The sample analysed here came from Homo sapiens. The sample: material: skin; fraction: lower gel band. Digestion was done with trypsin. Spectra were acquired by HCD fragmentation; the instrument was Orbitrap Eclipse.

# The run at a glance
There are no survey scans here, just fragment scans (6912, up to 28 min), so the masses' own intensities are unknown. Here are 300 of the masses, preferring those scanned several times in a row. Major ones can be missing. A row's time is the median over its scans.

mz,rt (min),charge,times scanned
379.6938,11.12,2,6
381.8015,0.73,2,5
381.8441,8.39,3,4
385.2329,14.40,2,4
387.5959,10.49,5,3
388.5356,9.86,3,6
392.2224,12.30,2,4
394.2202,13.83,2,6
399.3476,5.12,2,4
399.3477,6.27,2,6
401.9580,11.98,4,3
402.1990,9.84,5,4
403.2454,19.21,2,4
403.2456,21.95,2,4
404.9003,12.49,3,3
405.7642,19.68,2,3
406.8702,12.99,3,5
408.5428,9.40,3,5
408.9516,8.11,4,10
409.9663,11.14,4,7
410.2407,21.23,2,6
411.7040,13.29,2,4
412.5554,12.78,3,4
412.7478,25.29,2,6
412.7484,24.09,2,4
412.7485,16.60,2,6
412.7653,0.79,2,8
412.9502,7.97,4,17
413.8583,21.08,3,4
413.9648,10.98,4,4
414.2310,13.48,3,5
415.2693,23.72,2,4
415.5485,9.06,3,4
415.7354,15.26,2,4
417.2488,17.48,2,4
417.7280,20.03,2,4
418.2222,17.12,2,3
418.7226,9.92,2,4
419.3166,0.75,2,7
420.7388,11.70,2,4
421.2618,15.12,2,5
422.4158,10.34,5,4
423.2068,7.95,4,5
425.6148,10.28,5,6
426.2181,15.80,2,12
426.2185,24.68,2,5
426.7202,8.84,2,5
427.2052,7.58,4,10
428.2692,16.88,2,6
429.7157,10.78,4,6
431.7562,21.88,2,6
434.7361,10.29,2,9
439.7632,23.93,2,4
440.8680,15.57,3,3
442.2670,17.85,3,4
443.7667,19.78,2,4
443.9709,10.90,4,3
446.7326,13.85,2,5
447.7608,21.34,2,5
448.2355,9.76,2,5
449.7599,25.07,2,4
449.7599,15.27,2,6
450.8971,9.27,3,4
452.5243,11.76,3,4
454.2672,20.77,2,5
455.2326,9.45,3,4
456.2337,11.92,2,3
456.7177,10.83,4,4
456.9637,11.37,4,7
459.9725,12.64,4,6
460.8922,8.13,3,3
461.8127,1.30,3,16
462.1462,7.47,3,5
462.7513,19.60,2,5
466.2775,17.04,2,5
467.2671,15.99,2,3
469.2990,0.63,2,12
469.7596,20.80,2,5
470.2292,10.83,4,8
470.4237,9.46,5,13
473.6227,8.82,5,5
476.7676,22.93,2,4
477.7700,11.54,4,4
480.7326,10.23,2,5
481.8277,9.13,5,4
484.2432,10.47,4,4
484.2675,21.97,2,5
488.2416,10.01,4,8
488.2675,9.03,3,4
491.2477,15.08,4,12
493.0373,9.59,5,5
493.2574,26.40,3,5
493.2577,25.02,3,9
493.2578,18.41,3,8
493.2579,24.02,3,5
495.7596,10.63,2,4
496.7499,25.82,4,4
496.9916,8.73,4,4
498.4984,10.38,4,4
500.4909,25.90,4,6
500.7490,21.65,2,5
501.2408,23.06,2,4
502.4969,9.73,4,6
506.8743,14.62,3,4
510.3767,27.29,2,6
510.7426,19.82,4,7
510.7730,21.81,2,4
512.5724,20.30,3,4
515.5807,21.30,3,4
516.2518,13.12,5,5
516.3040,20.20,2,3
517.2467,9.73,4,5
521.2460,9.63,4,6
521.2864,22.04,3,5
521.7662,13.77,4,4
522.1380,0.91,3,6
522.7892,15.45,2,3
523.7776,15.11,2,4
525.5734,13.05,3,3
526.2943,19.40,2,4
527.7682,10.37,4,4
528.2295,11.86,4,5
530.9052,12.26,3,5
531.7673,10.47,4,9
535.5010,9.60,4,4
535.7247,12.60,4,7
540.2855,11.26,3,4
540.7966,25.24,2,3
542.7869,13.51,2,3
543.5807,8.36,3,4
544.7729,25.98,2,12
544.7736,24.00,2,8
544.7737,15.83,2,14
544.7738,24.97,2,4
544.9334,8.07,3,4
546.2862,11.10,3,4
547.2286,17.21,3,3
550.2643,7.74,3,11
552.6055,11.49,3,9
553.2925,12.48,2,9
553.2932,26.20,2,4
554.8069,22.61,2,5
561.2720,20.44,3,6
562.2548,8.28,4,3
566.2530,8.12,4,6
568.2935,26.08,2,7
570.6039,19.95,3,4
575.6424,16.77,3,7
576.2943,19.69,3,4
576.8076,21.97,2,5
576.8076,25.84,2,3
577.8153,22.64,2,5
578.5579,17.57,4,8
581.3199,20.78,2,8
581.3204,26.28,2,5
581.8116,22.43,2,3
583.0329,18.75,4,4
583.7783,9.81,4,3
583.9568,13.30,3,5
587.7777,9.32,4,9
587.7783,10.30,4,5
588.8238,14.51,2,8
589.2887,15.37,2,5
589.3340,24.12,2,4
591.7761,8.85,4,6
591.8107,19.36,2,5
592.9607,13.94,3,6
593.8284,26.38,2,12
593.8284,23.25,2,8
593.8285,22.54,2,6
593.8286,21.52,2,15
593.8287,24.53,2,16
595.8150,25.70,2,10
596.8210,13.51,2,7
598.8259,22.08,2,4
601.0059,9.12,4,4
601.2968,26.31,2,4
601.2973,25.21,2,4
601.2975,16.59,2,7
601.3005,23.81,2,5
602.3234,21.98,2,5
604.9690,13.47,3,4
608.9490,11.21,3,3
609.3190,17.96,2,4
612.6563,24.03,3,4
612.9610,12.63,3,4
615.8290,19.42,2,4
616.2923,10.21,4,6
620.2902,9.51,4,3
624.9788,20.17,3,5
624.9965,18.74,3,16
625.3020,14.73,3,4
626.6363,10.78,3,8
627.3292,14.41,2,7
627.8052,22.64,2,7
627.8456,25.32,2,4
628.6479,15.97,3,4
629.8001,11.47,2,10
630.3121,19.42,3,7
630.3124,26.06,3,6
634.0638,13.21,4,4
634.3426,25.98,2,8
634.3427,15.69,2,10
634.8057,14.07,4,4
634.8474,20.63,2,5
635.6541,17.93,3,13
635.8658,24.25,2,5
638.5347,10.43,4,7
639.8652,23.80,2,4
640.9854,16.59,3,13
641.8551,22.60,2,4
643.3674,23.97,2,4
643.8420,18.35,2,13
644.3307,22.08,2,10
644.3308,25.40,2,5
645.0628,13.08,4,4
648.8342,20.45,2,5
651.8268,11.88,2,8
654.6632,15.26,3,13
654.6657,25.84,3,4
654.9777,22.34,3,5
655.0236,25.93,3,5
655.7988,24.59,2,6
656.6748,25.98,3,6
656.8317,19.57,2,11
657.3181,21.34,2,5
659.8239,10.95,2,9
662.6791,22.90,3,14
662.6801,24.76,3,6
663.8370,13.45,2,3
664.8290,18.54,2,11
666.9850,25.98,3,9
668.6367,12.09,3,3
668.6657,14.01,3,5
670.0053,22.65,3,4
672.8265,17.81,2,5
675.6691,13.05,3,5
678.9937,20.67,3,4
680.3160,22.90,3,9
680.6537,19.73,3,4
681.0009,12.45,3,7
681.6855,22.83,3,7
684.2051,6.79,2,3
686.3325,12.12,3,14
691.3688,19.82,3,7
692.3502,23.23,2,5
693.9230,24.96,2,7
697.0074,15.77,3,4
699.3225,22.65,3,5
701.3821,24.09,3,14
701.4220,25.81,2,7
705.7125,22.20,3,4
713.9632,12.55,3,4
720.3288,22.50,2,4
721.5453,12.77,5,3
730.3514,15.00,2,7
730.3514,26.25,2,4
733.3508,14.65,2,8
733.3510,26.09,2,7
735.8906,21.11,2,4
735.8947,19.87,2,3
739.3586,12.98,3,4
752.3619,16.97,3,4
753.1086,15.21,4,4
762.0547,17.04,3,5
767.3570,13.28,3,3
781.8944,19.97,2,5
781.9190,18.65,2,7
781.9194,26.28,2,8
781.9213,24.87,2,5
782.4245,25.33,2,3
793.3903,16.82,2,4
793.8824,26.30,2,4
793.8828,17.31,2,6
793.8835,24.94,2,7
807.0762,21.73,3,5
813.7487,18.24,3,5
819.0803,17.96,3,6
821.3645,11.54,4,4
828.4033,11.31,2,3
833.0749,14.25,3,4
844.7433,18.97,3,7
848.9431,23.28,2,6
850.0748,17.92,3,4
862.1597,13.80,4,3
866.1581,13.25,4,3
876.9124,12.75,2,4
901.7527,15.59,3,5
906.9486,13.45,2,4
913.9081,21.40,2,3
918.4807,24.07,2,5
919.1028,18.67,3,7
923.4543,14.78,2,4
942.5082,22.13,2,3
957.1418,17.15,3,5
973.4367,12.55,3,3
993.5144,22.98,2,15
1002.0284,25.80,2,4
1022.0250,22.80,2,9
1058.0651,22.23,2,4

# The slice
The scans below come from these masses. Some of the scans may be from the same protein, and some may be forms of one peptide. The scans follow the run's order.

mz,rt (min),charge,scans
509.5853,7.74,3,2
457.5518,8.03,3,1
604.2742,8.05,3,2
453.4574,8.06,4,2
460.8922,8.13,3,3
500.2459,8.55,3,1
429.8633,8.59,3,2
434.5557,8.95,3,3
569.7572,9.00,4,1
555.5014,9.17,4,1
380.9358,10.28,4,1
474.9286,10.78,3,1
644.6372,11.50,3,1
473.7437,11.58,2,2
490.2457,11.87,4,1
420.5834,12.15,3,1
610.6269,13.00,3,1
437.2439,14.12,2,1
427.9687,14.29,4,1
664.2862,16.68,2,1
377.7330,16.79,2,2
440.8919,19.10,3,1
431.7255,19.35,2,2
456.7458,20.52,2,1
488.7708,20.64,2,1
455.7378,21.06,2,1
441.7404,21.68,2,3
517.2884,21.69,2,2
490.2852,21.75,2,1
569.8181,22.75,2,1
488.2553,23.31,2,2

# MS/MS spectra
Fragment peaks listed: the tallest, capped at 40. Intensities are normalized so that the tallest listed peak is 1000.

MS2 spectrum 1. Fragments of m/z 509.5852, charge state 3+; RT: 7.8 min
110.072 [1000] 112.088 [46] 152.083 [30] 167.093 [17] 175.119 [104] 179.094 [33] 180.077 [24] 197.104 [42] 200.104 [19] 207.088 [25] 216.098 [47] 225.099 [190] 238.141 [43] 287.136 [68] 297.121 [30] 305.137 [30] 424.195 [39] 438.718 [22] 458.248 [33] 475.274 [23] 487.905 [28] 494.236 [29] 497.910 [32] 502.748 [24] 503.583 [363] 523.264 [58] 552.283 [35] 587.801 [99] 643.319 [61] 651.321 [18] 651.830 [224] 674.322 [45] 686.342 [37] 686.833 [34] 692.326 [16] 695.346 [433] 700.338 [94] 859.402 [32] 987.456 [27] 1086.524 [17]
What each peak is:
m/z 175.119: y1
m/z 475.274: y4
m/z 238.141: y4^2+
m/z 438.718: y8^2+
m/z 502.748: y9^2+
m/z 552.283: y10^2+
m/z 587.801: y11^2+
m/z 651.830: y12^2+
m/z 695.346: y13^2+
m/z 225.099: b2
m/z 424.195: b4
m/z 523.264: b5
m/z 651.321: b6
m/z 458.248: y4-17
m/z 674.322: y6-17
m/z 859.402: y8-17
m/z 987.456: y9-17
m/z 494.236: y9-17^2+
m/z 1086.524: y10-17
m/z 643.319: y12-17^2+
m/z 686.342: y13-18^2+
m/z 686.833: y13-17^2+
m/z 207.088: b2-18
m/z 197.104: a2
m/z 503.583: prec-18^3+
m/z 200.104: internal QA
m/z 216.098: internal SQ
m/z 287.136: internal SQA
m/z 110.072: immonium H
m/z 112.088: immonium R-17
Top candidate: HSQAVQGQSEGSRR, confident, 99%

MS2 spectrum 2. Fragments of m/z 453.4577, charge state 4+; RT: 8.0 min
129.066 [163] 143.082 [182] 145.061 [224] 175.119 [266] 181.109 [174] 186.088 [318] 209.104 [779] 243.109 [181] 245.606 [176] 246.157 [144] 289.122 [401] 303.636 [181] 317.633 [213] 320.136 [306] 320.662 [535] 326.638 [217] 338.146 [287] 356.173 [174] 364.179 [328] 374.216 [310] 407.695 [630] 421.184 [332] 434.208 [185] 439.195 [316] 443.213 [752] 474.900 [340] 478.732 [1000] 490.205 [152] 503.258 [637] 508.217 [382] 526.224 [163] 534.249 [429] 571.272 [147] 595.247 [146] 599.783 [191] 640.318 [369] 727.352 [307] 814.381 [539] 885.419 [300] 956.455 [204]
What each peak is:
m/z 175.119: y1
m/z 246.157: y2
m/z 374.216: y3
m/z 503.258: y4
m/z 640.318: y5
m/z 320.662: y5^2+
m/z 727.352: y6
m/z 364.179: y6^2+
m/z 814.381: y7
m/z 407.695: y7^2+
m/z 885.419: y8
m/z 443.213: y8^2+
m/z 956.455: y9
m/z 478.732: y9^2+
m/z 571.272: y11^2+
m/z 599.783: y12^2+
m/z 209.104: b2
m/z 338.146: b3
m/z 439.195: b4
m/z 526.224: b5
m/z 434.208: y8-18^2+
m/z 534.249: y10-17^2+
m/z 320.136: b3-18
m/z 421.184: b4-18
m/z 508.217: b5-18
m/z 595.247: b6-18
m/z 326.638: b7-18^2+
m/z 181.109: a2
m/z 143.082: internal AA
m/z 145.061: internal SG
m/z 186.088: internal GQ
m/z 243.109: internal GGQ
Top candidate: HAETSSGGQAASSHEQAR, confident, 99%

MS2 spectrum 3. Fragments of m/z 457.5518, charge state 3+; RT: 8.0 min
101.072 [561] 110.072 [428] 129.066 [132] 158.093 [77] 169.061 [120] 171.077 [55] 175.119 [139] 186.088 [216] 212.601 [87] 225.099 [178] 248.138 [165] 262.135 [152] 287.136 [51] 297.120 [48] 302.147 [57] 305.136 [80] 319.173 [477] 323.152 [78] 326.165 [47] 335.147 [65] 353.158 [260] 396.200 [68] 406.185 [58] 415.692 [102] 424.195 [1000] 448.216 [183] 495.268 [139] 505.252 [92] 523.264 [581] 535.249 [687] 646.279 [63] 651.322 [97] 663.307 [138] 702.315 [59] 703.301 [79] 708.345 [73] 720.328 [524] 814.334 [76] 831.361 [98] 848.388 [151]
Against scan 1, this peptide measures about 156.10 Da lighter. Recurring here: scan 1's b2, b4, b5, b6 and y1. Moved by the same mass: that scan's y4 to 319.173 (y3 here).
What each peak is:
m/z 175.119: y1
m/z 319.173: y3
m/z 448.216: y4
m/z 535.249: y5
m/z 663.307: y6
m/z 720.328: y7
m/z 848.388: y8
m/z 225.099: b2
m/z 353.158: b3
m/z 424.195: b4
m/z 212.601: b4^2+
m/z 523.264: b5
m/z 262.135: b5^2+
m/z 651.322: b6
m/z 326.165: b6^2+
m/z 708.345: b7
m/z 158.093: y1-17
m/z 302.147: y3-17
m/z 646.279: y6-17
m/z 323.152: y6-18^2+
m/z 702.315: y7-18
m/z 703.301: y7-17
m/z 831.361: y8-17
m/z 415.692: y8-18^2+
m/z 335.147: b3-18
m/z 406.185: b4-18
m/z 505.252: b5-18
m/z 396.200: a4
m/z 495.268: a5
m/z 186.088: internal QG
m/z 287.136: internal SQA
m/z 101.072: immonium Q
m/z 110.072: immonium H
Top candidate: HSQAVQGQSEGSR, confident, 99%

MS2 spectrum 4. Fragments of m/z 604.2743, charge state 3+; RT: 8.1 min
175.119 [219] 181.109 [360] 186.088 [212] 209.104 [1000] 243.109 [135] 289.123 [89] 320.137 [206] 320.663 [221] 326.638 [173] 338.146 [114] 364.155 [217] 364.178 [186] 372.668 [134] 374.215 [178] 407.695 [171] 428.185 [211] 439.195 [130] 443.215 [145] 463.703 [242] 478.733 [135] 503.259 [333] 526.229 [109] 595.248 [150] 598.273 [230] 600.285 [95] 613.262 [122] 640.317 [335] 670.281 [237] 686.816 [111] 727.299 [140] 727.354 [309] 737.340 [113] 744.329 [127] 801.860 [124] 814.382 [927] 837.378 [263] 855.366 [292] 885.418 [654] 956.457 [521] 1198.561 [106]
The same neutral mass as scan 2, in a different charge state and at about the same time. The peaks in common include scan 2's y6, y6^2+, y7, y7^2+, y8, y8^2+, y9 and y9^2+.
What each peak is:
m/z 175.119: y1
m/z 374.215: y3
m/z 503.259: y4
m/z 640.317: y5
m/z 320.663: y5^2+
m/z 727.354: y6
m/z 364.178: y6^2+
m/z 814.382: y7
m/z 407.695: y7^2+
m/z 885.418: y8
m/z 443.215: y8^2+
m/z 956.457: y9
m/z 478.733: y9^2+
m/z 1198.561: y12
m/z 686.816: y14^2+
m/z 737.340: y15^2+
m/z 801.860: y16^2+
m/z 837.378: y17^2+
m/z 209.104: b2
m/z 338.146: b3
m/z 439.195: b4
m/z 526.229: b5
m/z 613.262: b6
m/z 670.281: b7
m/z 727.299: b8
m/z 364.155: b8^2+
m/z 855.366: b9
m/z 428.185: b9^2+
m/z 463.703: b10^2+
m/z 320.137: b3-18
m/z 595.248: b6-18
m/z 326.638: b7-18^2+
m/z 181.109: a2
m/z 598.273: prec-18^3+
m/z 186.088: internal GQ
m/z 243.109: internal GGQ
Top candidate: HAETSSGGQAASSHEQAR, confident, 99%

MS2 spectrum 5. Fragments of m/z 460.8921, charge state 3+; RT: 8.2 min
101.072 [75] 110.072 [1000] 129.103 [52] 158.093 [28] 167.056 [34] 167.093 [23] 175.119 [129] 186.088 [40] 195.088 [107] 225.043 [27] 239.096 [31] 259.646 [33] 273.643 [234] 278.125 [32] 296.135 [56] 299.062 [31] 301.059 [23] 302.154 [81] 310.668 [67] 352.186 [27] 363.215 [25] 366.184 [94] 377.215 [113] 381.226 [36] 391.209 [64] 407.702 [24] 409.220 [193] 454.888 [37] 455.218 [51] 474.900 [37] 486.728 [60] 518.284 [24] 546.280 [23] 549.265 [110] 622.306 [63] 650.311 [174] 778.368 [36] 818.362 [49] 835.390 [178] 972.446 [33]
What each peak is:
m/z 175.119: y1
m/z 377.215: y3
m/z 549.265: y5
m/z 650.311: y6
m/z 778.368: y7
m/z 835.390: y8
m/z 972.446: y9
m/z 486.728: y9^2+
m/z 622.306: y12^2+
m/z 195.088: b2
m/z 296.135: b3
m/z 409.220: b4
m/z 546.280: b5
m/z 273.643: b5^2+
m/z 302.154: b6^2+
m/z 366.184: b7^2+
m/z 158.093: y1-17
m/z 818.362: y8-17
m/z 278.125: b3-18
m/z 391.209: b4-18
m/z 407.702: b8-18^2+
m/z 167.093: a2
m/z 381.226: a4
m/z 518.284: a5
m/z 454.888: prec-18^3+
m/z 455.218: prec-17^3+
m/z 186.088: internal GQ
m/z 101.072: immonium Q
m/z 110.072: immonium H
Top candidate: HGTIHGQTGDTTR, confident, 99%

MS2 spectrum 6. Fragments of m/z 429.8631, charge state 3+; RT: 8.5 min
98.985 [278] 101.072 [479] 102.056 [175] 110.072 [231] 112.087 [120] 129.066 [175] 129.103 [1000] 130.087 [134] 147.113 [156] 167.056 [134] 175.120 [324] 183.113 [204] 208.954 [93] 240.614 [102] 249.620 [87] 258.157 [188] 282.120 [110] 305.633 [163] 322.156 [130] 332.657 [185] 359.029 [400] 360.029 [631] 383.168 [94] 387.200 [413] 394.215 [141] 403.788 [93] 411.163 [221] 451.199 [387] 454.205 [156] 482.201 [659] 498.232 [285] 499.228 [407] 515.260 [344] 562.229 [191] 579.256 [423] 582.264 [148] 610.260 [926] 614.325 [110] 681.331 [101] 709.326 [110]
What each peak is:
m/z 175.120: y1
m/z 322.156: y2
m/z 451.199: y3
m/z 579.256: y4
m/z 282.120: b2
m/z 411.163: b3
m/z 482.201: b4
m/z 610.260: b5
m/z 305.633: b5^2+
m/z 709.326: b6
m/z 258.157: y2-64
m/z 387.200: y3-64
m/z 515.260: y4-64
m/z 562.229: y4-17
m/z 614.325: y5-64
m/z 383.168: a3
m/z 454.205: a4
m/z 582.264: a5
m/z 681.331: a6
m/z 101.072: immonium Q
m/z 102.056: immonium E
m/z 110.072: immonium H
m/z 112.087: immonium R-17
Top candidate: SH[+57.0215]EAQVQEM[+15.9949]R, possible, 55%; [+57.0215]-SHEAQVQEM[+15.9949]R, unlikely, 20%
These differ only in where the modification sits.

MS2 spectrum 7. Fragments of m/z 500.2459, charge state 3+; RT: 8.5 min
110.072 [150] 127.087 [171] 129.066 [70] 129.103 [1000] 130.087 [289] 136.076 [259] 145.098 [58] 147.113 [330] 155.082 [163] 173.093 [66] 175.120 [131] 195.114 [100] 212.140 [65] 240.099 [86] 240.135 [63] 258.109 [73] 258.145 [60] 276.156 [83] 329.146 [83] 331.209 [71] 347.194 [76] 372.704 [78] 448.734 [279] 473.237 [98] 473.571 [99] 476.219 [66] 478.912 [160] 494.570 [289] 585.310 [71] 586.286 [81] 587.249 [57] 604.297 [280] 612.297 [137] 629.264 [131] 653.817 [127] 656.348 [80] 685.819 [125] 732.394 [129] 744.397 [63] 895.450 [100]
What each peak is:
m/z 147.113: y1
m/z 276.156: y2
m/z 347.194: y3
m/z 604.297: y5
m/z 732.394: y6
m/z 685.819: y11^2+
m/z 476.219: b4
m/z 895.450: b7
m/z 612.297: b10^2+
m/z 129.103: y1-18
m/z 130.087: y1-17
m/z 258.145: y2-18
m/z 586.286: y5-18
m/z 653.817: y11-64^2+
m/z 212.140: b2-64
m/z 587.249: b5-17
m/z 478.912: prec-64^3+
m/z 494.570: prec-17^3+
m/z 240.099: internal EQ-18
m/z 258.109: internal EQ
m/z 329.146: internal AEQ
m/z 136.076: immonium Y
Top candidate: KM[+15.9949]AEQYKEQAEK, confident, 99%

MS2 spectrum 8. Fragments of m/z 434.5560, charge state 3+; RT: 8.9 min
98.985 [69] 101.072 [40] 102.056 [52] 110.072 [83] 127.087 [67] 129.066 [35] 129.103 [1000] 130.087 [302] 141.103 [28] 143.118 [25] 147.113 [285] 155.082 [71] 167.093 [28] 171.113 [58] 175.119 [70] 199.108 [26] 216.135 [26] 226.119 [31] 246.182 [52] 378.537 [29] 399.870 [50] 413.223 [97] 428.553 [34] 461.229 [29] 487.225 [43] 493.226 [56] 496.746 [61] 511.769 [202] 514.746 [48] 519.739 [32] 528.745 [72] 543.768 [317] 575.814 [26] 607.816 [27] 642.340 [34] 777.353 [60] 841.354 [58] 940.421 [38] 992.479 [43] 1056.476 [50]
What each peak is:
m/z 147.113: y1
m/z 246.182: y2
m/z 487.225: y8^2+
m/z 543.768: y9^2+
m/z 607.816: y10^2+
m/z 216.135: b2
m/z 493.226: b8^2+
m/z 1056.476: b9
m/z 528.745: b9^2+
m/z 129.103: y1-18
m/z 130.087: y1-17
m/z 511.769: y9-64^2+
m/z 575.814: y10-64^2+
m/z 199.108: b2-17
m/z 992.479: b9-64
m/z 519.739: b9-18^2+
m/z 413.223: prec-64^3+
m/z 428.553: prec-18^3+
m/z 102.056: immonium E
m/z 110.072: immonium H
Top candidate: SKLH[+57.0215]EM[+15.9949]EGAVK, possible, 60%; SKLHEM[+15.9949]E[+57.0215]GAVK, unlikely, 5%; SKLHE[+57.0215]M[+15.9949]EGAVK, unlikely, 5%
These differ only in where the modification sits.

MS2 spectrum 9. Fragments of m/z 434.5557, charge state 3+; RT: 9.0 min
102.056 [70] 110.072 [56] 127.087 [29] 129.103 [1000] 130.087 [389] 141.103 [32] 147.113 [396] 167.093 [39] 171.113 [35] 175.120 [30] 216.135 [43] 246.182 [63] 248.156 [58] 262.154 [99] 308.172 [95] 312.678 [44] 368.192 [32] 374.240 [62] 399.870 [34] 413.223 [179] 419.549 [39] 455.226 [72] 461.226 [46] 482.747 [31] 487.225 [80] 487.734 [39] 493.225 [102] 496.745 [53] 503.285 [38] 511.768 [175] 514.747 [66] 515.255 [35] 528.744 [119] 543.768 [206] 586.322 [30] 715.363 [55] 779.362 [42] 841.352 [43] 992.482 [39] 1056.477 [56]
What each peak is:
m/z 147.113: y1
m/z 246.182: y2
m/z 374.240: y4
m/z 503.285: y5
m/z 779.362: y7
m/z 487.225: y8^2+
m/z 543.768: y9^2+
m/z 216.135: b2
m/z 262.154: b4^2+
m/z 493.225: b8^2+
m/z 1056.477: b9
m/z 528.744: b9^2+
m/z 129.103: y1-18
m/z 130.087: y1-17
m/z 586.322: y6-64
m/z 715.363: y7-64
m/z 455.226: y8-64^2+
m/z 511.768: y9-64^2+
m/z 992.482: b9-64
m/z 413.223: prec-64^3+
m/z 171.113: internal AV
m/z 308.172: internal LH[+57.0215]
m/z 102.056: immonium E
m/z 110.072: immonium H
Top candidate: SKLH[+57.0215]EM[+15.9949]EGAVK, probable, 90%

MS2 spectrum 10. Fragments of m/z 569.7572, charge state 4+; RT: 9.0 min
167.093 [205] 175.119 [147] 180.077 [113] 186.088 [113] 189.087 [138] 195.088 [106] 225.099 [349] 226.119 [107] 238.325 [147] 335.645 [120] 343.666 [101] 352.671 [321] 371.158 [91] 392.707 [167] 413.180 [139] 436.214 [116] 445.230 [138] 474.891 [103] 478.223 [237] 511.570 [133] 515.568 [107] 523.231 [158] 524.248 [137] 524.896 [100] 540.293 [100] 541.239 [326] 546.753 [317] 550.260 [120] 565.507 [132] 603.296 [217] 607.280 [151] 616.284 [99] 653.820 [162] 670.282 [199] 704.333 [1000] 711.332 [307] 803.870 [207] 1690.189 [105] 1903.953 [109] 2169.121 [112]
What each peak is:
m/z 175.119: y1
m/z 550.260: y6
m/z 607.280: y7
m/z 704.333: y8
m/z 352.671: y8^2+
m/z 478.223: y10^2+
m/z 546.753: y11^2+
m/z 603.296: y12^2+
m/z 653.820: y13^2+
m/z 436.214: y13^3+
m/z 711.332: y14^2+
m/z 803.870: y16^2+
m/z 225.099: b2
m/z 413.180: b4
m/z 541.239: b5
m/z 670.282: b6
m/z 335.645: b6^2+
m/z 524.896: b14^3+
m/z 343.666: y8-18^2+
m/z 523.231: b5-18
m/z 565.507: prec-17^4+
m/z 167.093: internal HG-28
m/z 186.088: internal GQ
m/z 189.087: internal ST
m/z 195.088: internal HG
Top candidate: HSTSQEGQDTIHGH[+57.0215]PGSSSGGR, likely, 65%; HSTSQEGQDTIH[+57.0215]GHPGSSSGGR, unlikely, 5%
These differ only in where the modification sits.

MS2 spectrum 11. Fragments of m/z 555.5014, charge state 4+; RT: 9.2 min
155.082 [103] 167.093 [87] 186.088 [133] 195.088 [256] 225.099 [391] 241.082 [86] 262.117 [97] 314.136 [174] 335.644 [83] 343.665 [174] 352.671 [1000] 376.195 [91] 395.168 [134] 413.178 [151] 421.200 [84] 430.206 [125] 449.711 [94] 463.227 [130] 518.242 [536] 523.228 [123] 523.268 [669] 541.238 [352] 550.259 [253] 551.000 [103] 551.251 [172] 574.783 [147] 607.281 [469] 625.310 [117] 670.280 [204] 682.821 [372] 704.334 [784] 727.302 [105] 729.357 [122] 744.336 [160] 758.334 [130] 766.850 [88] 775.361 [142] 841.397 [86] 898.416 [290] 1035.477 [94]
What each peak is:
m/z 376.195: y4
m/z 463.227: y5
m/z 550.259: y6
m/z 607.281: y7
m/z 704.334: y8
m/z 352.671: y8^2+
m/z 841.397: y9
m/z 421.200: y9^2+
m/z 898.416: y10
m/z 449.711: y10^2+
m/z 1035.477: y11
m/z 518.242: y11^2+
m/z 574.783: y12^2+
m/z 625.310: y13^2+
m/z 682.821: y14^2+
m/z 775.361: y16^2+
m/z 225.099: b2
m/z 413.178: b4
m/z 541.238: b5
m/z 670.280: b6
m/z 335.644: b6^2+
m/z 727.302: b7
m/z 758.334: b14^2+
m/z 343.665: y8-18^2+
m/z 766.850: y16-17^2+
m/z 395.168: b4-18
m/z 523.228: b5-18
m/z 262.117: b5-18^2+
m/z 551.000: prec-18^4+
m/z 551.251: prec-17^4+
m/z 155.082: internal PG
m/z 167.093: internal HG-28
m/z 186.088: internal GQ
m/z 195.088: internal HG
Top candidate: HSTSQEGQDTIHGHPGSSSGGR, confident, 99%

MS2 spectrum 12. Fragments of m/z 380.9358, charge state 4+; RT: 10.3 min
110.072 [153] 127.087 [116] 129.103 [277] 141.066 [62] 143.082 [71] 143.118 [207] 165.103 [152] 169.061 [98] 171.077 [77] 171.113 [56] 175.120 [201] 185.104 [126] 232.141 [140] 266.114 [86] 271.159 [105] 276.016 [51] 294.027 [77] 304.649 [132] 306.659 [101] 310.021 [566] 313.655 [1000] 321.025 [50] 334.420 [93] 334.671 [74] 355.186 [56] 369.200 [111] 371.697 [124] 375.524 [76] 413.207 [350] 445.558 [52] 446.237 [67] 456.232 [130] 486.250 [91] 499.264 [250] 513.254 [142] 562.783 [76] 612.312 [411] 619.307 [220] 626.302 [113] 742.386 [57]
What each peak is:
m/z 175.120: y1
m/z 232.141: y2
m/z 369.200: y3
m/z 185.104: y3^2+
m/z 456.232: y4
m/z 513.254: y5
m/z 626.302: y6
m/z 313.655: y6^2+
m/z 562.783: y11^2+
m/z 375.524: y11^3+
m/z 619.307: y12^2+
m/z 413.207: y12^3+
m/z 445.558: y13^3+
m/z 334.420: y13^4+
m/z 304.649: y6-18^2+
m/z 169.061: b2-18
m/z 266.114: b3-18
m/z 143.082: internal P[+15.9949]G-28
m/z 143.118: internal GL-28
m/z 171.077: internal P[+15.9949]G
m/z 171.113: internal GL
m/z 612.312: internal P[+15.9949]GLRGD
m/z 110.072: immonium H
m/z 334.671: y13^4+ iso1
Top candidate: EGPP[+15.9949]GLRGDP[+15.9949]GSHGR, probable, 90%

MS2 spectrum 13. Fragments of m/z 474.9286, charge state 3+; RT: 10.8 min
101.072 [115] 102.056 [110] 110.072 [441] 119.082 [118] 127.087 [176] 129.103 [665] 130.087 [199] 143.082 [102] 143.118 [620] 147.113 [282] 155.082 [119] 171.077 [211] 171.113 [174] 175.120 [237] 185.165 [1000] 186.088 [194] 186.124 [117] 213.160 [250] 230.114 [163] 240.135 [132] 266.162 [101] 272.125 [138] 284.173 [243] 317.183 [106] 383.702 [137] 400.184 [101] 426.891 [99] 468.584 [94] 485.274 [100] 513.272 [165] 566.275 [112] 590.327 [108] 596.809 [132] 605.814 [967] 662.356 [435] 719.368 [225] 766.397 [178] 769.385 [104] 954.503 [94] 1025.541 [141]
What each peak is:
m/z 147.113: y1
m/z 284.173: y2
m/z 769.385: y6
m/z 954.503: y7
m/z 1025.541: y8
m/z 513.272: y8^2+
m/z 605.814: y10^2+
m/z 662.356: y11^2+
m/z 213.160: b2
m/z 129.103: y1-18
m/z 130.087: y1-17
m/z 266.162: y2-18
m/z 596.809: y10-18^2+
m/z 185.165: a2
m/z 143.118: internal LG-28
m/z 171.113: internal LG
m/z 186.088: internal GQ
m/z 101.072: immonium Q
m/z 102.056: immonium E
m/z 110.072: immonium H
Top candidate: VLGQAK[+57.0215]QEVEHK, likely, 75%

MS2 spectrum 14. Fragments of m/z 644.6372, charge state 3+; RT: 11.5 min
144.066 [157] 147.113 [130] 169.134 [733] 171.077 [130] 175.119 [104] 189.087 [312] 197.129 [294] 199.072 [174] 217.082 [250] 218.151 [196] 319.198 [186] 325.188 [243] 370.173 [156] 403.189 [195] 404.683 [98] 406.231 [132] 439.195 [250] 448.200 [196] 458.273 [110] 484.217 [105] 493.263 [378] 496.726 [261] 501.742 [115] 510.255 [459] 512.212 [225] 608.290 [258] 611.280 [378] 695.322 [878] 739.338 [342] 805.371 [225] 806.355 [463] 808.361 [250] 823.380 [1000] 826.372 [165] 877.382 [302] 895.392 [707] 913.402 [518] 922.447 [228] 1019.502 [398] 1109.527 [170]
What each peak is:
m/z 147.113: y1
m/z 218.151: y2
m/z 319.198: y3
m/z 406.231: y4
m/z 493.263: y5
m/z 608.290: y6
m/z 695.322: y7
m/z 823.380: y8
m/z 922.447: y9
m/z 1019.502: y10
m/z 510.255: y10^2+
m/z 217.082: b2
m/z 512.212: b5
m/z 611.280: b6
m/z 739.338: b7
m/z 370.173: b7^2+
m/z 826.372: b8
m/z 913.402: b9
m/z 1109.527: b11
m/z 805.371: y8-18
m/z 806.355: y8-17
m/z 403.189: y8-18^2+
m/z 501.742: y10-17^2+
m/z 199.072: b2-18
m/z 808.361: b8-18
m/z 404.683: b8-18^2+
m/z 895.392: b9-18
m/z 448.200: b9-18^2+
m/z 496.726: b10-18^2+
m/z 189.087: a2
m/z 484.217: a5
m/z 169.134: internal PV-28
m/z 197.129: internal PV
m/z 325.188: internal PVQ
Top candidate: DTASHVQSSPVQSDSSTAK, confident, 99%

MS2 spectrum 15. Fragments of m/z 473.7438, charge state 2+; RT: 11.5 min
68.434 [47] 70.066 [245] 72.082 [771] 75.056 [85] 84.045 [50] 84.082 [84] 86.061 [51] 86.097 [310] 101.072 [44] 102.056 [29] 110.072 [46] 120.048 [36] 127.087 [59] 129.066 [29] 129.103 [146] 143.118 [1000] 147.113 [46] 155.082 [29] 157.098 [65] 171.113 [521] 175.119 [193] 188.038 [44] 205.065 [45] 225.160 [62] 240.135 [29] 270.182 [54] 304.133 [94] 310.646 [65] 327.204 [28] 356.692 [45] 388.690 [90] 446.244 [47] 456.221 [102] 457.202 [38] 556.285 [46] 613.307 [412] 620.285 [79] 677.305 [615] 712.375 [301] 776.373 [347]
What each peak is:
m/z 175.119: y1
m/z 620.285: y5
m/z 310.646: y5^2+
m/z 677.305: y6
m/z 776.373: y7
m/z 388.690: y7^2+
m/z 171.113: b2
m/z 270.182: b3
m/z 327.204: b4
m/z 143.118: a2
m/z 127.087: internal PG-28
m/z 129.103: internal VG-28
m/z 155.082: internal PG
m/z 157.098: internal VG
m/z 70.066: immonium P
m/z 72.082: immonium V
m/z 84.045: immonium Q-17
m/z 86.097: immonium L/I
m/z 101.072: immonium Q
Top candidate: GIVGM[+31.9898]PGQR, probable, 90%

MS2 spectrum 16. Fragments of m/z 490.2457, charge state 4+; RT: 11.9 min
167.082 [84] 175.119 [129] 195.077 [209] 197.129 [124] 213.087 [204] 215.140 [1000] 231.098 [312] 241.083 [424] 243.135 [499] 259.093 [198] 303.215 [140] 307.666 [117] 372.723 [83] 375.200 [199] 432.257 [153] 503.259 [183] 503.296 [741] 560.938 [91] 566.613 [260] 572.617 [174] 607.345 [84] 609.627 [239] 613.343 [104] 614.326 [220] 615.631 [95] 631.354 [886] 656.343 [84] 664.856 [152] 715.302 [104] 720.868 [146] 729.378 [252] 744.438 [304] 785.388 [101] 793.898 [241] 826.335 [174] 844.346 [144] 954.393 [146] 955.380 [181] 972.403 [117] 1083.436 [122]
What each peak is:
m/z 303.215: y2
m/z 432.257: y3
m/z 503.296: y4
m/z 631.354: y5
m/z 744.438: y6
m/z 372.723: y6^2+
m/z 607.345: y10^2+
m/z 664.856: y11^2+
m/z 729.378: y12^2+
m/z 793.898: y13^2+
m/z 572.617: y14^3+
m/z 615.631: y15^3+
m/z 243.135: b2
m/z 613.343: y5-18
m/z 614.326: y5-17
m/z 307.666: y5-17^2+
m/z 656.343: y11-17^2+
m/z 720.868: y12-17^2+
m/z 785.388: y13-17^2+
m/z 215.140: a2
m/z 231.098: internal EE-28
m/z 241.083: internal EE-18
m/z 259.093: internal EE
Top candidate: LEEEEDRGQQLQAERK, confident, 99%

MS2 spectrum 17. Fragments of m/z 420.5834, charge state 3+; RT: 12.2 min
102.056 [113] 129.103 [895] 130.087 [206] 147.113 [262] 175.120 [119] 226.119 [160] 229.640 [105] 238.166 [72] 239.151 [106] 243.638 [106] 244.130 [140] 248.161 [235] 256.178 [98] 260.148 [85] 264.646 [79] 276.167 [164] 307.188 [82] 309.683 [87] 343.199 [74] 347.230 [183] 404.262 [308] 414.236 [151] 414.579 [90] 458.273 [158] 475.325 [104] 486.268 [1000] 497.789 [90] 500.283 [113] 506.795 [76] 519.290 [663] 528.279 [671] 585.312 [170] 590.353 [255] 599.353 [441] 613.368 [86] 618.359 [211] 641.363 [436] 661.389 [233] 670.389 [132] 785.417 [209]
What each peak is:
m/z 147.113: y1
m/z 248.161: y2
m/z 347.230: y3
m/z 475.325: y4
m/z 238.166: y4^2+
m/z 590.353: y5
m/z 661.389: y6
m/z 256.178: b2
m/z 486.268: b4
m/z 243.638: b4^2+
m/z 599.353: b5
m/z 670.389: b6
m/z 785.417: b7
m/z 506.795: b9^2+
m/z 129.103: y1-18
m/z 130.087: y1-17
m/z 239.151: b2-17
m/z 497.789: b9-18^2+
m/z 458.273: a4
m/z 414.579: prec-18^3+
m/z 244.130: internal DK
m/z 343.199: internal DKV
m/z 414.236: internal ADKV
m/z 500.283: internal RTEL
m/z 102.056: immonium E
Top candidate: VRTELADKVTK, confident, 99%

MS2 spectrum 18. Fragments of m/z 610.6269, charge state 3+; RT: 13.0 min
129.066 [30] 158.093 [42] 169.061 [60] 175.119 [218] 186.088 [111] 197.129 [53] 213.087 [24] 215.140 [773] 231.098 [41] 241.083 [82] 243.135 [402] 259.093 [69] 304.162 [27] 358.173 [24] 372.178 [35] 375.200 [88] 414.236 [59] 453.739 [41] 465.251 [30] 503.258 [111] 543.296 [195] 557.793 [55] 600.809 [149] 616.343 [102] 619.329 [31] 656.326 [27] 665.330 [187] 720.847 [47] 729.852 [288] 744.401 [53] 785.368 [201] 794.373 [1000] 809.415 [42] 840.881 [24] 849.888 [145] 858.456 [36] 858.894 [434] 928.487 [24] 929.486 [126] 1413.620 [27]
Against scan 16, this peptide measures about 128.09 Da lighter. The peaks in common include that scan's b2. Shifted by that mass: scan 16's y2 to 175.119 (y1 here), y3 to 304.162 (y2 here), y4 to 375.200 (y3 here), y5 to 503.258 (y4 here), y6 to 616.343 (y5 here).
What each peak is:
m/z 175.119: y1
m/z 304.162: y2
m/z 375.200: y3
m/z 503.258: y4
m/z 616.343: y5
m/z 744.401: y6
m/z 929.486: y8
m/z 543.296: y9^2+
m/z 600.809: y10^2+
m/z 665.330: y11^2+
m/z 729.852: y12^2+
m/z 794.373: y13^2+
m/z 858.894: y14^2+
m/z 243.135: b2
m/z 372.178: b3
m/z 158.093: y1-17
m/z 358.173: y3-17
m/z 656.326: y11-18^2+
m/z 720.847: y12-18^2+
m/z 785.368: y13-18^2+
m/z 849.888: y14-18^2+
m/z 215.140: a2
m/z 186.088: internal GQ
m/z 231.098: internal EE-28
m/z 241.083: internal EE-18
m/z 259.093: internal EE
Top candidate: LEEEEDRGQQLQAER, confident, 99%

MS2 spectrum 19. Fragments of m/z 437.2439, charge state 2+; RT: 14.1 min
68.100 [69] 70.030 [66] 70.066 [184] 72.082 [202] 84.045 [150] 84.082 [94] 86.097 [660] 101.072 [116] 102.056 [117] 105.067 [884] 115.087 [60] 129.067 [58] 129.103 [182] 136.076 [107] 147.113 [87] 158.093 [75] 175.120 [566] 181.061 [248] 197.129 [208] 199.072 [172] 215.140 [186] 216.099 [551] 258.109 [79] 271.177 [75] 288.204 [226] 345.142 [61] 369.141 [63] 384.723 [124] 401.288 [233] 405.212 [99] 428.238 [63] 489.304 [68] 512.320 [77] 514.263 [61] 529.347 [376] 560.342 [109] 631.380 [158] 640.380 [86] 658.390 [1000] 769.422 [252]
What each peak is:
m/z 175.120: y1
m/z 288.204: y2
m/z 401.288: y3
m/z 529.347: y4
m/z 658.390: y5
m/z 216.099: b2
m/z 345.142: b3
m/z 158.093: y1-17
m/z 271.177: y2-17
m/z 512.320: y4-17
m/z 640.380: y5-18
m/z 769.422: y6-17
m/z 384.723: y6-18^2+
m/z 199.072: b2-17
m/z 428.238: prec-18^2+
m/z 258.109: internal QE
m/z 84.045: immonium E-18
m/z 86.097: immonium L/I
m/z 101.072: immonium Q
m/z 102.056: immonium E
Top candidate: SQEQLIR, confident, 99%

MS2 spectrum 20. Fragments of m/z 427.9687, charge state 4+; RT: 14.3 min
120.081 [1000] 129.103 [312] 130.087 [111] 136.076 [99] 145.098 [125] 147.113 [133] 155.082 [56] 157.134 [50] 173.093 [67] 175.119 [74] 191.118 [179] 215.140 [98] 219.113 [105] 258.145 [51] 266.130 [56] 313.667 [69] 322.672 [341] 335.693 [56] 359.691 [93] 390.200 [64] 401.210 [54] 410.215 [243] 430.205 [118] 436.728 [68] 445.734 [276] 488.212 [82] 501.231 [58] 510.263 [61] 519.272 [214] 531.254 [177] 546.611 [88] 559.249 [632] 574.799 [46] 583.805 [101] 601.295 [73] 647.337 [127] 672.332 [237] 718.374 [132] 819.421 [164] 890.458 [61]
What each peak is:
m/z 147.113: y1
m/z 390.200: y3
m/z 647.337: y5
m/z 718.374: y6
m/z 359.691: y6^2+
m/z 819.421: y7
m/z 410.215: y7^2+
m/z 890.458: y8
m/z 445.734: y8^2+
m/z 519.272: y9^2+
m/z 546.611: y14^3+
m/z 430.205: b4
m/z 559.249: b5
m/z 672.332: b6
m/z 129.103: y1-18
m/z 130.087: y1-17
m/z 258.145: y2-18
m/z 501.231: y4-18
m/z 401.210: y7-18^2+
m/z 436.728: y8-18^2+
m/z 510.263: y9-18^2+
m/z 531.254: a5
m/z 145.098: internal AT-28
m/z 155.082: internal AT-18
m/z 173.093: internal AT
m/z 191.118: internal FA-28
m/z 219.113: internal FA
m/z 488.212: internal SRDE
m/z 120.081: immonium F
Top candidate: ASRDEIFATAKENEK, confident, 99%

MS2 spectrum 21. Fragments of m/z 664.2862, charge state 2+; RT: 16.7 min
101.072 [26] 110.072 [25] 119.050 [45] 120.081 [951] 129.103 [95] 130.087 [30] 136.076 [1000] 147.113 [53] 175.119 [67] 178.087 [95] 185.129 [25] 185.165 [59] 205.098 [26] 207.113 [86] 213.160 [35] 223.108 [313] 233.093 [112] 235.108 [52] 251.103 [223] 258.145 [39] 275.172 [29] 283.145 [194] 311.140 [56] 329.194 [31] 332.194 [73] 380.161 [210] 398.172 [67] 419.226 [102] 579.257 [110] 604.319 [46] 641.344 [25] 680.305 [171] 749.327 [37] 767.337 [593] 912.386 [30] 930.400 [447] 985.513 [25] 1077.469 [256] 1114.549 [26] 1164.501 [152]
What each peak is:
m/z 147.113: y1
m/z 275.172: y2
m/z 332.194: y3
m/z 419.226: y4
m/z 579.257: y5
m/z 680.305: y6
m/z 767.337: y7
m/z 930.400: y8
m/z 1077.469: y9
m/z 1164.501: y10
m/z 251.103: b2
m/z 398.172: b3
m/z 129.103: y1-18
m/z 130.087: y1-17
m/z 258.145: y2-17
m/z 912.386: y8-18
m/z 233.093: b2-18
m/z 380.161: b3-18
m/z 223.108: a2
m/z 207.113: internal SF-28
m/z 235.108: internal SF
m/z 283.145: internal FY-28
m/z 311.140: internal FY
m/z 101.072: immonium Q
m/z 120.081: immonium F
m/z 136.076: immonium Y
Top candidate: YSFYSTC[+57.0215]SGQK, confident, 99%

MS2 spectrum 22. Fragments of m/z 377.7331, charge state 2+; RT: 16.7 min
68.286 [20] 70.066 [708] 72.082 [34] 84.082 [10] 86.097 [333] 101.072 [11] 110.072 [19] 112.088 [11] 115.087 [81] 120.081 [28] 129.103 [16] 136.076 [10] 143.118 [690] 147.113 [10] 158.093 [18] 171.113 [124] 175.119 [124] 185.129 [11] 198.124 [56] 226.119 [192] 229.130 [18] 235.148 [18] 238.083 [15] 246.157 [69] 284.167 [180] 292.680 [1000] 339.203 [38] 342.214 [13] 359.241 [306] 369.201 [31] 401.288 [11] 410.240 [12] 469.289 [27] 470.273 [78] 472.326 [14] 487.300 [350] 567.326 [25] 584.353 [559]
What each peak is:
m/z 175.119: y1
m/z 246.157: y2
m/z 359.241: y3
m/z 487.300: y4
m/z 584.353: y5
m/z 292.680: y5^2+
m/z 171.113: b2
m/z 158.093: y1-17
m/z 229.130: y2-17
m/z 342.214: y3-17
m/z 469.289: y4-18
m/z 470.273: y4-17
m/z 567.326: y5-17
m/z 284.167: y5-17^2+
m/z 143.118: a2
m/z 185.129: internal IA
m/z 198.124: internal PQ-28
m/z 226.119: internal PQ
m/z 339.203: internal LPQ
m/z 410.240: internal PQIA
m/z 70.066: immonium P
m/z 86.097: immonium L/I
m/z 101.072: immonium Q
m/z 112.088: immonium R-17
Top candidate: GLPQIAR, probable, 95%

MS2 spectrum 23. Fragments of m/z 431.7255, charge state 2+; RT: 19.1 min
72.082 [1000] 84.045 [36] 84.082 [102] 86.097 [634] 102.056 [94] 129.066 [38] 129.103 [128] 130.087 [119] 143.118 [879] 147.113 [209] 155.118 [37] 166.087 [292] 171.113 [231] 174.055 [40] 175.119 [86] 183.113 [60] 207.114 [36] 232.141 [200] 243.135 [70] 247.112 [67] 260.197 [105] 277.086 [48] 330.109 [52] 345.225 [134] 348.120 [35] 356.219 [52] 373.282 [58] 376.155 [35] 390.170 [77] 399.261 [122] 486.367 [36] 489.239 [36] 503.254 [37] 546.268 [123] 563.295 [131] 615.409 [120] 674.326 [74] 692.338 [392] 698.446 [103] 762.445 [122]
What each peak is:
m/z 175.119: y1
m/z 232.141: y2
m/z 345.225: y3
m/z 563.295: y4
m/z 692.338: y5
m/z 171.113: b2
m/z 546.268: y4-17
m/z 674.326: y5-18
m/z 143.118: a2
m/z 243.135: internal LE
m/z 330.109: internal EW[+31.9898]-18
m/z 348.120: internal EW[+31.9898]
m/z 84.045: immonium E-18
m/z 86.097: immonium L/I
m/z 102.056: immonium E
Top candidate: GLEW[+31.9898]LGR, possible, 45%; GLEW[+31.9898]IGR, possible, 45%
I/L variants: identical fragment masses.

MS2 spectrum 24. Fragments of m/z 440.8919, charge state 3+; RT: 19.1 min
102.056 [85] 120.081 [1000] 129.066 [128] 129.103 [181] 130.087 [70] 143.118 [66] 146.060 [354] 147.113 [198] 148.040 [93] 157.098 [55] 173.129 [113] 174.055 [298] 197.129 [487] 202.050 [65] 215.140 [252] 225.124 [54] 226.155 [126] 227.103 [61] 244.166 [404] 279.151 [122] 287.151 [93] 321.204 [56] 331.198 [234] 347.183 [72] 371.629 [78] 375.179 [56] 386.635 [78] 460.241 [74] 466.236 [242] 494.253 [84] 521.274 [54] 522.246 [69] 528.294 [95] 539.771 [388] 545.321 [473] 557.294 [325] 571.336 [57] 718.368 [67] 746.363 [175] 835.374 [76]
What each peak is:
m/z 147.113: y1
m/z 244.166: y2
m/z 331.198: y3
m/z 460.241: y4
m/z 557.294: y5
m/z 279.151: y5^2+
m/z 466.236: y7^2+
m/z 539.771: y8^2+
m/z 129.103: y1-18
m/z 130.087: y1-17
m/z 226.155: y2-18
m/z 157.098: y3-18^2+
m/z 225.124: b2-18
m/z 528.294: b4-18
m/z 746.363: b5-18
m/z 102.056: a1
m/z 215.140: a2
m/z 227.103: internal PE
m/z 347.183: internal RW[+31.9898]-28
m/z 375.179: internal RW[+31.9898]
m/z 522.246: internal FRW[+31.9898]
m/z 120.081: immonium F
Top candidate: EIFRW[+31.9898]PESPK, probable, 90%

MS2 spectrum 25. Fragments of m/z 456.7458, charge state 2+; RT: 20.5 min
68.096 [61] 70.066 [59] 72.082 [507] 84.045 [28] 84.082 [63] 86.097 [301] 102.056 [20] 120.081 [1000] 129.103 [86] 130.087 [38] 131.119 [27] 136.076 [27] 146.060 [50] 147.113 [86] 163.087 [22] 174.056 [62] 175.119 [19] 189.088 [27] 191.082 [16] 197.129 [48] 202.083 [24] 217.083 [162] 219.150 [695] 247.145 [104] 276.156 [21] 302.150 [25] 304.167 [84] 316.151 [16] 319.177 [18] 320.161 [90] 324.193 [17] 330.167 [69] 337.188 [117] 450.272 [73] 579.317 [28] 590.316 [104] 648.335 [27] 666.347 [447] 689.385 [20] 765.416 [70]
What each peak is:
m/z 147.113: y1
m/z 337.188: y2
m/z 450.272: y3
m/z 579.317: y4
m/z 666.347: y5
m/z 765.416: y6
m/z 247.145: b2
m/z 129.103: y1-18
m/z 130.087: y1-17
m/z 319.177: y2-18
m/z 320.161: y2-17
m/z 648.335: y5-18
m/z 219.150: a2
m/z 189.088: internal SE-28
m/z 217.083: internal SE
m/z 304.167: internal LW[+3.9949]
m/z 316.151: internal VSE
m/z 330.167: internal SEL
m/z 72.082: immonium V
m/z 84.045: immonium E-18
m/z 84.082: immonium K-17
m/z 86.097: immonium L/I
m/z 102.056: immonium E
m/z 120.081: immonium F
Top candidate: FVSELW[+3.9949]K, probable, 90%

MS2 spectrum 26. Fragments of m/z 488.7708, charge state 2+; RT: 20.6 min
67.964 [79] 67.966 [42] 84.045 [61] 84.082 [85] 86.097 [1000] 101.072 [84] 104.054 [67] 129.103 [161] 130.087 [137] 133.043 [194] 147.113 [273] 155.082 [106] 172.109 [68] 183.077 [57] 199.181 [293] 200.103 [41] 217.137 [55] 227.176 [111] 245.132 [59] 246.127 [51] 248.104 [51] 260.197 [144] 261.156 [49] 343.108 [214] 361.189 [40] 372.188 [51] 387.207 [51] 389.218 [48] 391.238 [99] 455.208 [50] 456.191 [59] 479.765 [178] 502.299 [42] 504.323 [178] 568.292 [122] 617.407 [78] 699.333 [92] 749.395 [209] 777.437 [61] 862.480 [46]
What each peak is:
m/z 147.113: y1
m/z 260.197: y2
m/z 391.238: y3
m/z 504.323: y4
m/z 617.407: y5
m/z 777.437: y6
m/z 389.218: y6^2+
m/z 200.103: b2
m/z 129.103: y1-18
m/z 130.087: y1-17
m/z 183.077: b2-17
m/z 343.108: b3-17
m/z 455.208: b4-18
m/z 456.191: b4-17
m/z 568.292: b5-18
m/z 699.333: b6-18
m/z 101.072: a1
m/z 172.109: a2
m/z 479.765: prec-18^2+
m/z 199.181: internal IL-28
m/z 217.137: internal LM-28
m/z 227.176: internal IL
m/z 245.132: internal LM
m/z 387.207: internal C[+57.0215]IL
m/z 84.045: immonium Q-17
m/z 84.082: immonium K-17
m/z 86.097: immonium L/I
m/z 104.054: immonium M
m/z 133.043: immonium C(cam)
Top candidate: QAC[+57.0215]ILMIK, confident, 99%

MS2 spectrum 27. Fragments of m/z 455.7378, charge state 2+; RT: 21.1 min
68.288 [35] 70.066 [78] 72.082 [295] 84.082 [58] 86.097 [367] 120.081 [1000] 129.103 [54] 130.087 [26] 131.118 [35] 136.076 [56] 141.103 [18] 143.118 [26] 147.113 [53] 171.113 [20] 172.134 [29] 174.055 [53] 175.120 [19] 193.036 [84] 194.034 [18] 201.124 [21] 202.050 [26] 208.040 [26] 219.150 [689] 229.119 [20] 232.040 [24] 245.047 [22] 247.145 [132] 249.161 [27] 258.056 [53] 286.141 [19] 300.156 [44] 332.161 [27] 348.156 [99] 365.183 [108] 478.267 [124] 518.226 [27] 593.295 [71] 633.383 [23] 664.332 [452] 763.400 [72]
What each peak is:
m/z 147.113: y1
m/z 365.183: y2
m/z 478.267: y3
m/z 593.295: y4
m/z 664.332: y5
m/z 763.400: y6
m/z 247.145: b2
m/z 129.103: y1-18
m/z 130.087: y1-17
m/z 348.156: y2-17
m/z 219.150: a2
m/z 143.118: internal VA-28
m/z 171.113: internal VA
m/z 201.124: internal DL-28
m/z 229.119: internal DL
m/z 286.141: internal VAD
m/z 300.156: internal ADL
m/z 332.161: internal LW[+31.9898]
m/z 518.226: internal ADLW[+31.9898]
m/z 72.082: immonium V
m/z 84.082: immonium K-17
m/z 86.097: immonium L/I
m/z 120.081: immonium F
Top candidate: FVADLW[+31.9898]K, probable, 90%

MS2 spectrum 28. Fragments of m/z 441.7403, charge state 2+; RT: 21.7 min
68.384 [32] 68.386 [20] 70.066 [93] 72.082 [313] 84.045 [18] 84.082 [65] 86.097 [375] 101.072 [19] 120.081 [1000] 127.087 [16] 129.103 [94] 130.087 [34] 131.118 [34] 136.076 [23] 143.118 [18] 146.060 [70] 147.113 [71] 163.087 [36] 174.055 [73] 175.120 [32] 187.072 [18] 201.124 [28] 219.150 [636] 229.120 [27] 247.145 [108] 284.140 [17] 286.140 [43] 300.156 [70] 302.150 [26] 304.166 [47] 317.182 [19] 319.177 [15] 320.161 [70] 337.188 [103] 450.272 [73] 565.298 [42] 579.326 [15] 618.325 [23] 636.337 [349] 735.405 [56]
Relative to scan 27, this peptide measures about 28.00 Da lighter. The peaks in common include that scan's b2 and y1. Shifted by that mass: scan 27's y2 to 337.188, y3 to 450.272, y4 to 565.298, y5 to 636.337, y6 to 735.405.
What each peak is:
m/z 147.113: y1
m/z 337.188: y2
m/z 450.272: y3
m/z 565.298: y4
m/z 636.337: y5
m/z 735.405: y6
m/z 247.145: b2
m/z 129.103: y1-18
m/z 130.087: y1-17
m/z 319.177: y2-18
m/z 320.161: y2-17
m/z 618.325: y5-18
m/z 219.150: a2
m/z 187.072: internal AD
m/z 201.124: internal DL-28
m/z 229.120: internal DL
m/z 286.140: internal VAD
m/z 300.156: internal ADL
m/z 304.166: internal LW[+3.9949]
m/z 72.082: immonium V
m/z 84.082: immonium K-17
m/z 86.097: immonium L/I
m/z 120.081: immonium F
Top candidate: FVADLW[+3.9949]K, probable, 90%

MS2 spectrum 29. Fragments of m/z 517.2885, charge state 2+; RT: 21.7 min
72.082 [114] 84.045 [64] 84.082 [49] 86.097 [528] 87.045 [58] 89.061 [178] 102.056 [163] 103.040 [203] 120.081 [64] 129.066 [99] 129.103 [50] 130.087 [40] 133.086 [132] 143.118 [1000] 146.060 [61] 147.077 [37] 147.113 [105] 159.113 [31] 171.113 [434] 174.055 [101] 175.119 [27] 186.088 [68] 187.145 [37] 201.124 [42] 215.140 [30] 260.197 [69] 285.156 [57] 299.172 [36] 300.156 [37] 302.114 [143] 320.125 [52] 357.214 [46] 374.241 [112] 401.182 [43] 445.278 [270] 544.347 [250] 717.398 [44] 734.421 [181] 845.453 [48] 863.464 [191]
What each peak is:
m/z 147.113: y1
m/z 260.197: y2
m/z 374.241: y3
m/z 445.278: y4
m/z 544.347: y5
m/z 734.421: y6
m/z 863.464: y7
m/z 171.113: b2
m/z 300.156: b3
m/z 129.103: y1-18
m/z 130.087: y1-17
m/z 357.214: y3-17
m/z 717.398: y6-17
m/z 845.453: y7-18
m/z 143.118: a2
m/z 186.088: internal AN
m/z 285.156: internal VAN
m/z 299.172: internal ANI
m/z 302.114: internal EW[+3.9949]-18
m/z 320.125: internal EW[+3.9949]
m/z 72.082: immonium V
m/z 84.045: immonium E-18
m/z 84.082: immonium K-17
m/z 86.097: immonium L/I
m/z 102.056: immonium E
Top candidate: GLEW[+3.9949]VANIK, probable, 90%

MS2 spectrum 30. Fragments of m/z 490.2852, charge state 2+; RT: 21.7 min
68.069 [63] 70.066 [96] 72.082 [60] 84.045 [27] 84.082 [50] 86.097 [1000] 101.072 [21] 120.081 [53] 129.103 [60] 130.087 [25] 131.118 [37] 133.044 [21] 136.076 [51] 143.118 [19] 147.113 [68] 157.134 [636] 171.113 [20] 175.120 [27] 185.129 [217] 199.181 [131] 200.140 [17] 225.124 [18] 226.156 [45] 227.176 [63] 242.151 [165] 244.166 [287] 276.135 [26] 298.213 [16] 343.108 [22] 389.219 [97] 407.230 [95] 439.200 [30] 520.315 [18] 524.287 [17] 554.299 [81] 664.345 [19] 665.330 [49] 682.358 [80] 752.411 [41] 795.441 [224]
What each peak is:
m/z 147.113: y1
m/z 244.166: y2
m/z 407.230: y3
m/z 554.299: y4
m/z 682.358: y5
m/z 795.441: y6
m/z 185.129: b2
m/z 298.213: b3
m/z 129.103: y1-18
m/z 130.087: y1-17
m/z 226.156: y2-18
m/z 389.219: y3-18
m/z 665.330: y5-17
m/z 157.134: a2
m/z 199.181: internal IL-28
m/z 227.176: internal IL
m/z 242.151: internal LQ
m/z 276.135: internal QF
m/z 439.200: internal QFY
m/z 70.066: immonium P
m/z 84.045: immonium Q-17
m/z 84.082: immonium K-17
m/z 86.097: immonium L/I
m/z 101.072: immonium Q
m/z 120.081: immonium F
m/z 136.076: immonium Y
Top candidate: AILQFYPK, confident, 99%

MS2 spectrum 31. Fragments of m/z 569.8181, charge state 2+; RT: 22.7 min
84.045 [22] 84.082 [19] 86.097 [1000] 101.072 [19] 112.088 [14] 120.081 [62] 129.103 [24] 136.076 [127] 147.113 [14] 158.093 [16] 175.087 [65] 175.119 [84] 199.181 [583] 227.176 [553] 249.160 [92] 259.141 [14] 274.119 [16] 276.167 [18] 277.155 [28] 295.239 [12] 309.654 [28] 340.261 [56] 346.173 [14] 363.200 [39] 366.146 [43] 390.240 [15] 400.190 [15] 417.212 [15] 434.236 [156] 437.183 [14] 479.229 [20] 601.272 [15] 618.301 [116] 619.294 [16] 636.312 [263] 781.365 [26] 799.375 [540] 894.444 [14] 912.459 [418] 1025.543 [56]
What each peak is:
m/z 175.119: y1
m/z 276.167: y2
m/z 363.200: y3
m/z 434.236: y4
m/z 636.312: y5
m/z 799.375: y6
m/z 400.190: y6^2+
m/z 912.459: y7
m/z 1025.543: y8
m/z 227.176: b2
m/z 340.261: b3
m/z 158.093: y1-17
m/z 259.141: y2-17
m/z 346.173: y3-17
m/z 417.212: y4-17
m/z 618.301: y5-18
m/z 309.654: y5-18^2+
m/z 781.365: y6-18
m/z 894.444: y7-18
m/z 199.181: a2
m/z 249.160: internal IY-28
m/z 274.119: internal W[+15.9949]A
m/z 277.155: internal IY
m/z 366.146: internal YW[+15.9949]
m/z 390.240: internal LIY
m/z 437.183: internal YW[+15.9949]A
m/z 479.229: internal IYW[+15.9949]
m/z 86.097: immonium L/I
m/z 112.088: immonium R-17
m/z 136.076: immonium Y
Top candidate: LLIYW[+15.9949]ASTR, probable, 90%

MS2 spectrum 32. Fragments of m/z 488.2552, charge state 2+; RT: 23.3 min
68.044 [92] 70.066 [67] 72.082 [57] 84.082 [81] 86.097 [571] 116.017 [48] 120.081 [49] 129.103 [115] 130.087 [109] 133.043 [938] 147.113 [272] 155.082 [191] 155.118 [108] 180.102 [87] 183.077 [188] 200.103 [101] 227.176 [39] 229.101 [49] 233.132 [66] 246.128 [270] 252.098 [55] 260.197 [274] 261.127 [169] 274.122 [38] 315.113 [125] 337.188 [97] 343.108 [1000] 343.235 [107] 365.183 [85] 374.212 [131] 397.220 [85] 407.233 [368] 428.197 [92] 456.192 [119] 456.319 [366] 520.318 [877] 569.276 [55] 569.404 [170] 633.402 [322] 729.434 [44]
What each peak is:
m/z 147.113: y1
m/z 260.197: y2
m/z 407.233: y3
m/z 520.318: y4
m/z 633.402: y5
m/z 397.220: y6^2+
m/z 183.077: b2
m/z 343.108: b3
m/z 456.192: b4
m/z 569.276: b5
m/z 129.103: y1-18
m/z 130.087: y1-17
m/z 343.235: y3-64
m/z 456.319: y4-64
m/z 569.404: y5-64
m/z 729.434: y6-64
m/z 155.082: a2
m/z 315.113: a3
m/z 428.197: a4
m/z 227.176: internal IL
m/z 233.132: internal LM[+15.9949]-28
m/z 246.128: internal C[+57.0215]I-28
m/z 261.127: internal LM[+15.9949]
m/z 274.122: internal C[+57.0215]I
m/z 374.212: internal ILM[+15.9949]
m/z 84.082: immonium K-17
m/z 86.097: immonium L/I
m/z 133.043: immonium C(cam)
Top candidate: [-17.0265]-QAC[+57.0215]ILM[+15.9949]IK, confident, 99%

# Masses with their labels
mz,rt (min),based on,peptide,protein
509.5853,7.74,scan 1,HSQAVQGQSEGSRR,FLG
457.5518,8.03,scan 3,HSQAVQGQSEGSR,FLG
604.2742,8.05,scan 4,HAETSSGGQAASSHEQAR,FLG
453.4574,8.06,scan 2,HAETSSGGQAASSHEQAR,FLG
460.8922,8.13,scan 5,HGTIHGQTGDTTR,FLG2
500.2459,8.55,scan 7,KM[+15.9949]AEQYKEQAEK,MYH11
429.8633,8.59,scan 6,SH[+57.0215]EAQVQEM[+15.9949]R (uncertain),"MYH11, if the peptide is right"
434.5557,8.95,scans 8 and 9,SKLH[+57.0215]EM[+15.9949]EGAVK,MYH11
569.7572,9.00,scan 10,HSTSQEGQDTIHGH[+57.0215]PGSSSGGR (uncertain),"FLG, if the peptide is right"
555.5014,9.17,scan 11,HSTSQEGQDTIHGHPGSSSGGR,FLG
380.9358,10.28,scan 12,EGPP[+15.9949]GLRGDP[+15.9949]GSHGR,COL5A2
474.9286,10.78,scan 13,VLGQAK[+57.0215]QEVEHK (uncertain),"MYH11, if the peptide is right"
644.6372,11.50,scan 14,DTASHVQSSPVQSDSSTAK,FLG
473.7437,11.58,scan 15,GIVGM[+31.9898]PGQR,COL5A2
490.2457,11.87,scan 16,LEEEEDRGQQLQAERK,MYH11
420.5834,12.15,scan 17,VRTELADKVTK,MYH9
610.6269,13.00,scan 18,LEEEEDRGQQLQAER,MYH11
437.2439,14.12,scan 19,SQEQLIR,EVPL
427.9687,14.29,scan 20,ASRDEIFATAKENEK,MYH11
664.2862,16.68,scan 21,YSFYSTC[+57.0215]SGQK,PKP1
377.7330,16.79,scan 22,GLPQIAR,PKP1
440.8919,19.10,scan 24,EIFRW[+31.9898]PESPK,Immunoglobulin delta heavy chain (P0DOX3) (or a close relative)
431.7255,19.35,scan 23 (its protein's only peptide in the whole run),GLEW[+31.9898]LGR (I or L uncertain),IGHV6-1 (or a close relative) (rests on one peptide)
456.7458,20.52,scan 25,FVSELW[+3.9949]K,MYH9
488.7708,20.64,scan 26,QAC[+57.0215]ILMIK,MYH11
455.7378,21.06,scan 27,FVADLW[+31.9898]K,MYH11
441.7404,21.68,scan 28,FVADLW[+3.9949]K,MYH11
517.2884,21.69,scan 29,GLEW[+3.9949]VANIK,IGHV3-7
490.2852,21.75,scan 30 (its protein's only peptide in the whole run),AILQFYPK,ACE (rests on one peptide)
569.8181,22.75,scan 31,LLIYW[+15.9949]ASTR,IGKV4-1
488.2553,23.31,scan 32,[-17.0265]-QAC[+57.0215]ILM[+15.9949]IK,MYH11

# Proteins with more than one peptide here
- Scans 1, 2, 3, 4, 11 and 14: 5 peptides of Filaggrin (FLG, P20930). These scans cover residues 1009-1026, 2452-2473, 2870-2883 and 3908-3926 of its 4061 residues. Scan 10 may belong here too.
- Scans 7, 9, 16, 18, 20, 26, 27, 28 and 32: 7 peptides of Myosin-11 (MYH11, P35749). These scans cover residues 614-620, 745-752, 931-946, 1666-1680, 1799-1809 and 1863-1874 of its 1972 residues. Scans 6, 8 and 13 may belong here too.
- Scans 12 and 15: 2 peptides of Collagen alpha-2(V) chain (COL5A2, P05997). These scans cover residues 938-952 and 993-1001 of its 1499 residues.
- Scans 17 and 25: 2 peptides of Myosin-9 (MYH9, P35579). These scans cover residues 607-613 and 1267-1277 of its 1960 residues.
- Scans 21 and 22: 2 peptides of Plakophilin-1 (PKP1, Q13835). These scans cover residues 184-194 and 596-602 of its 747 residues.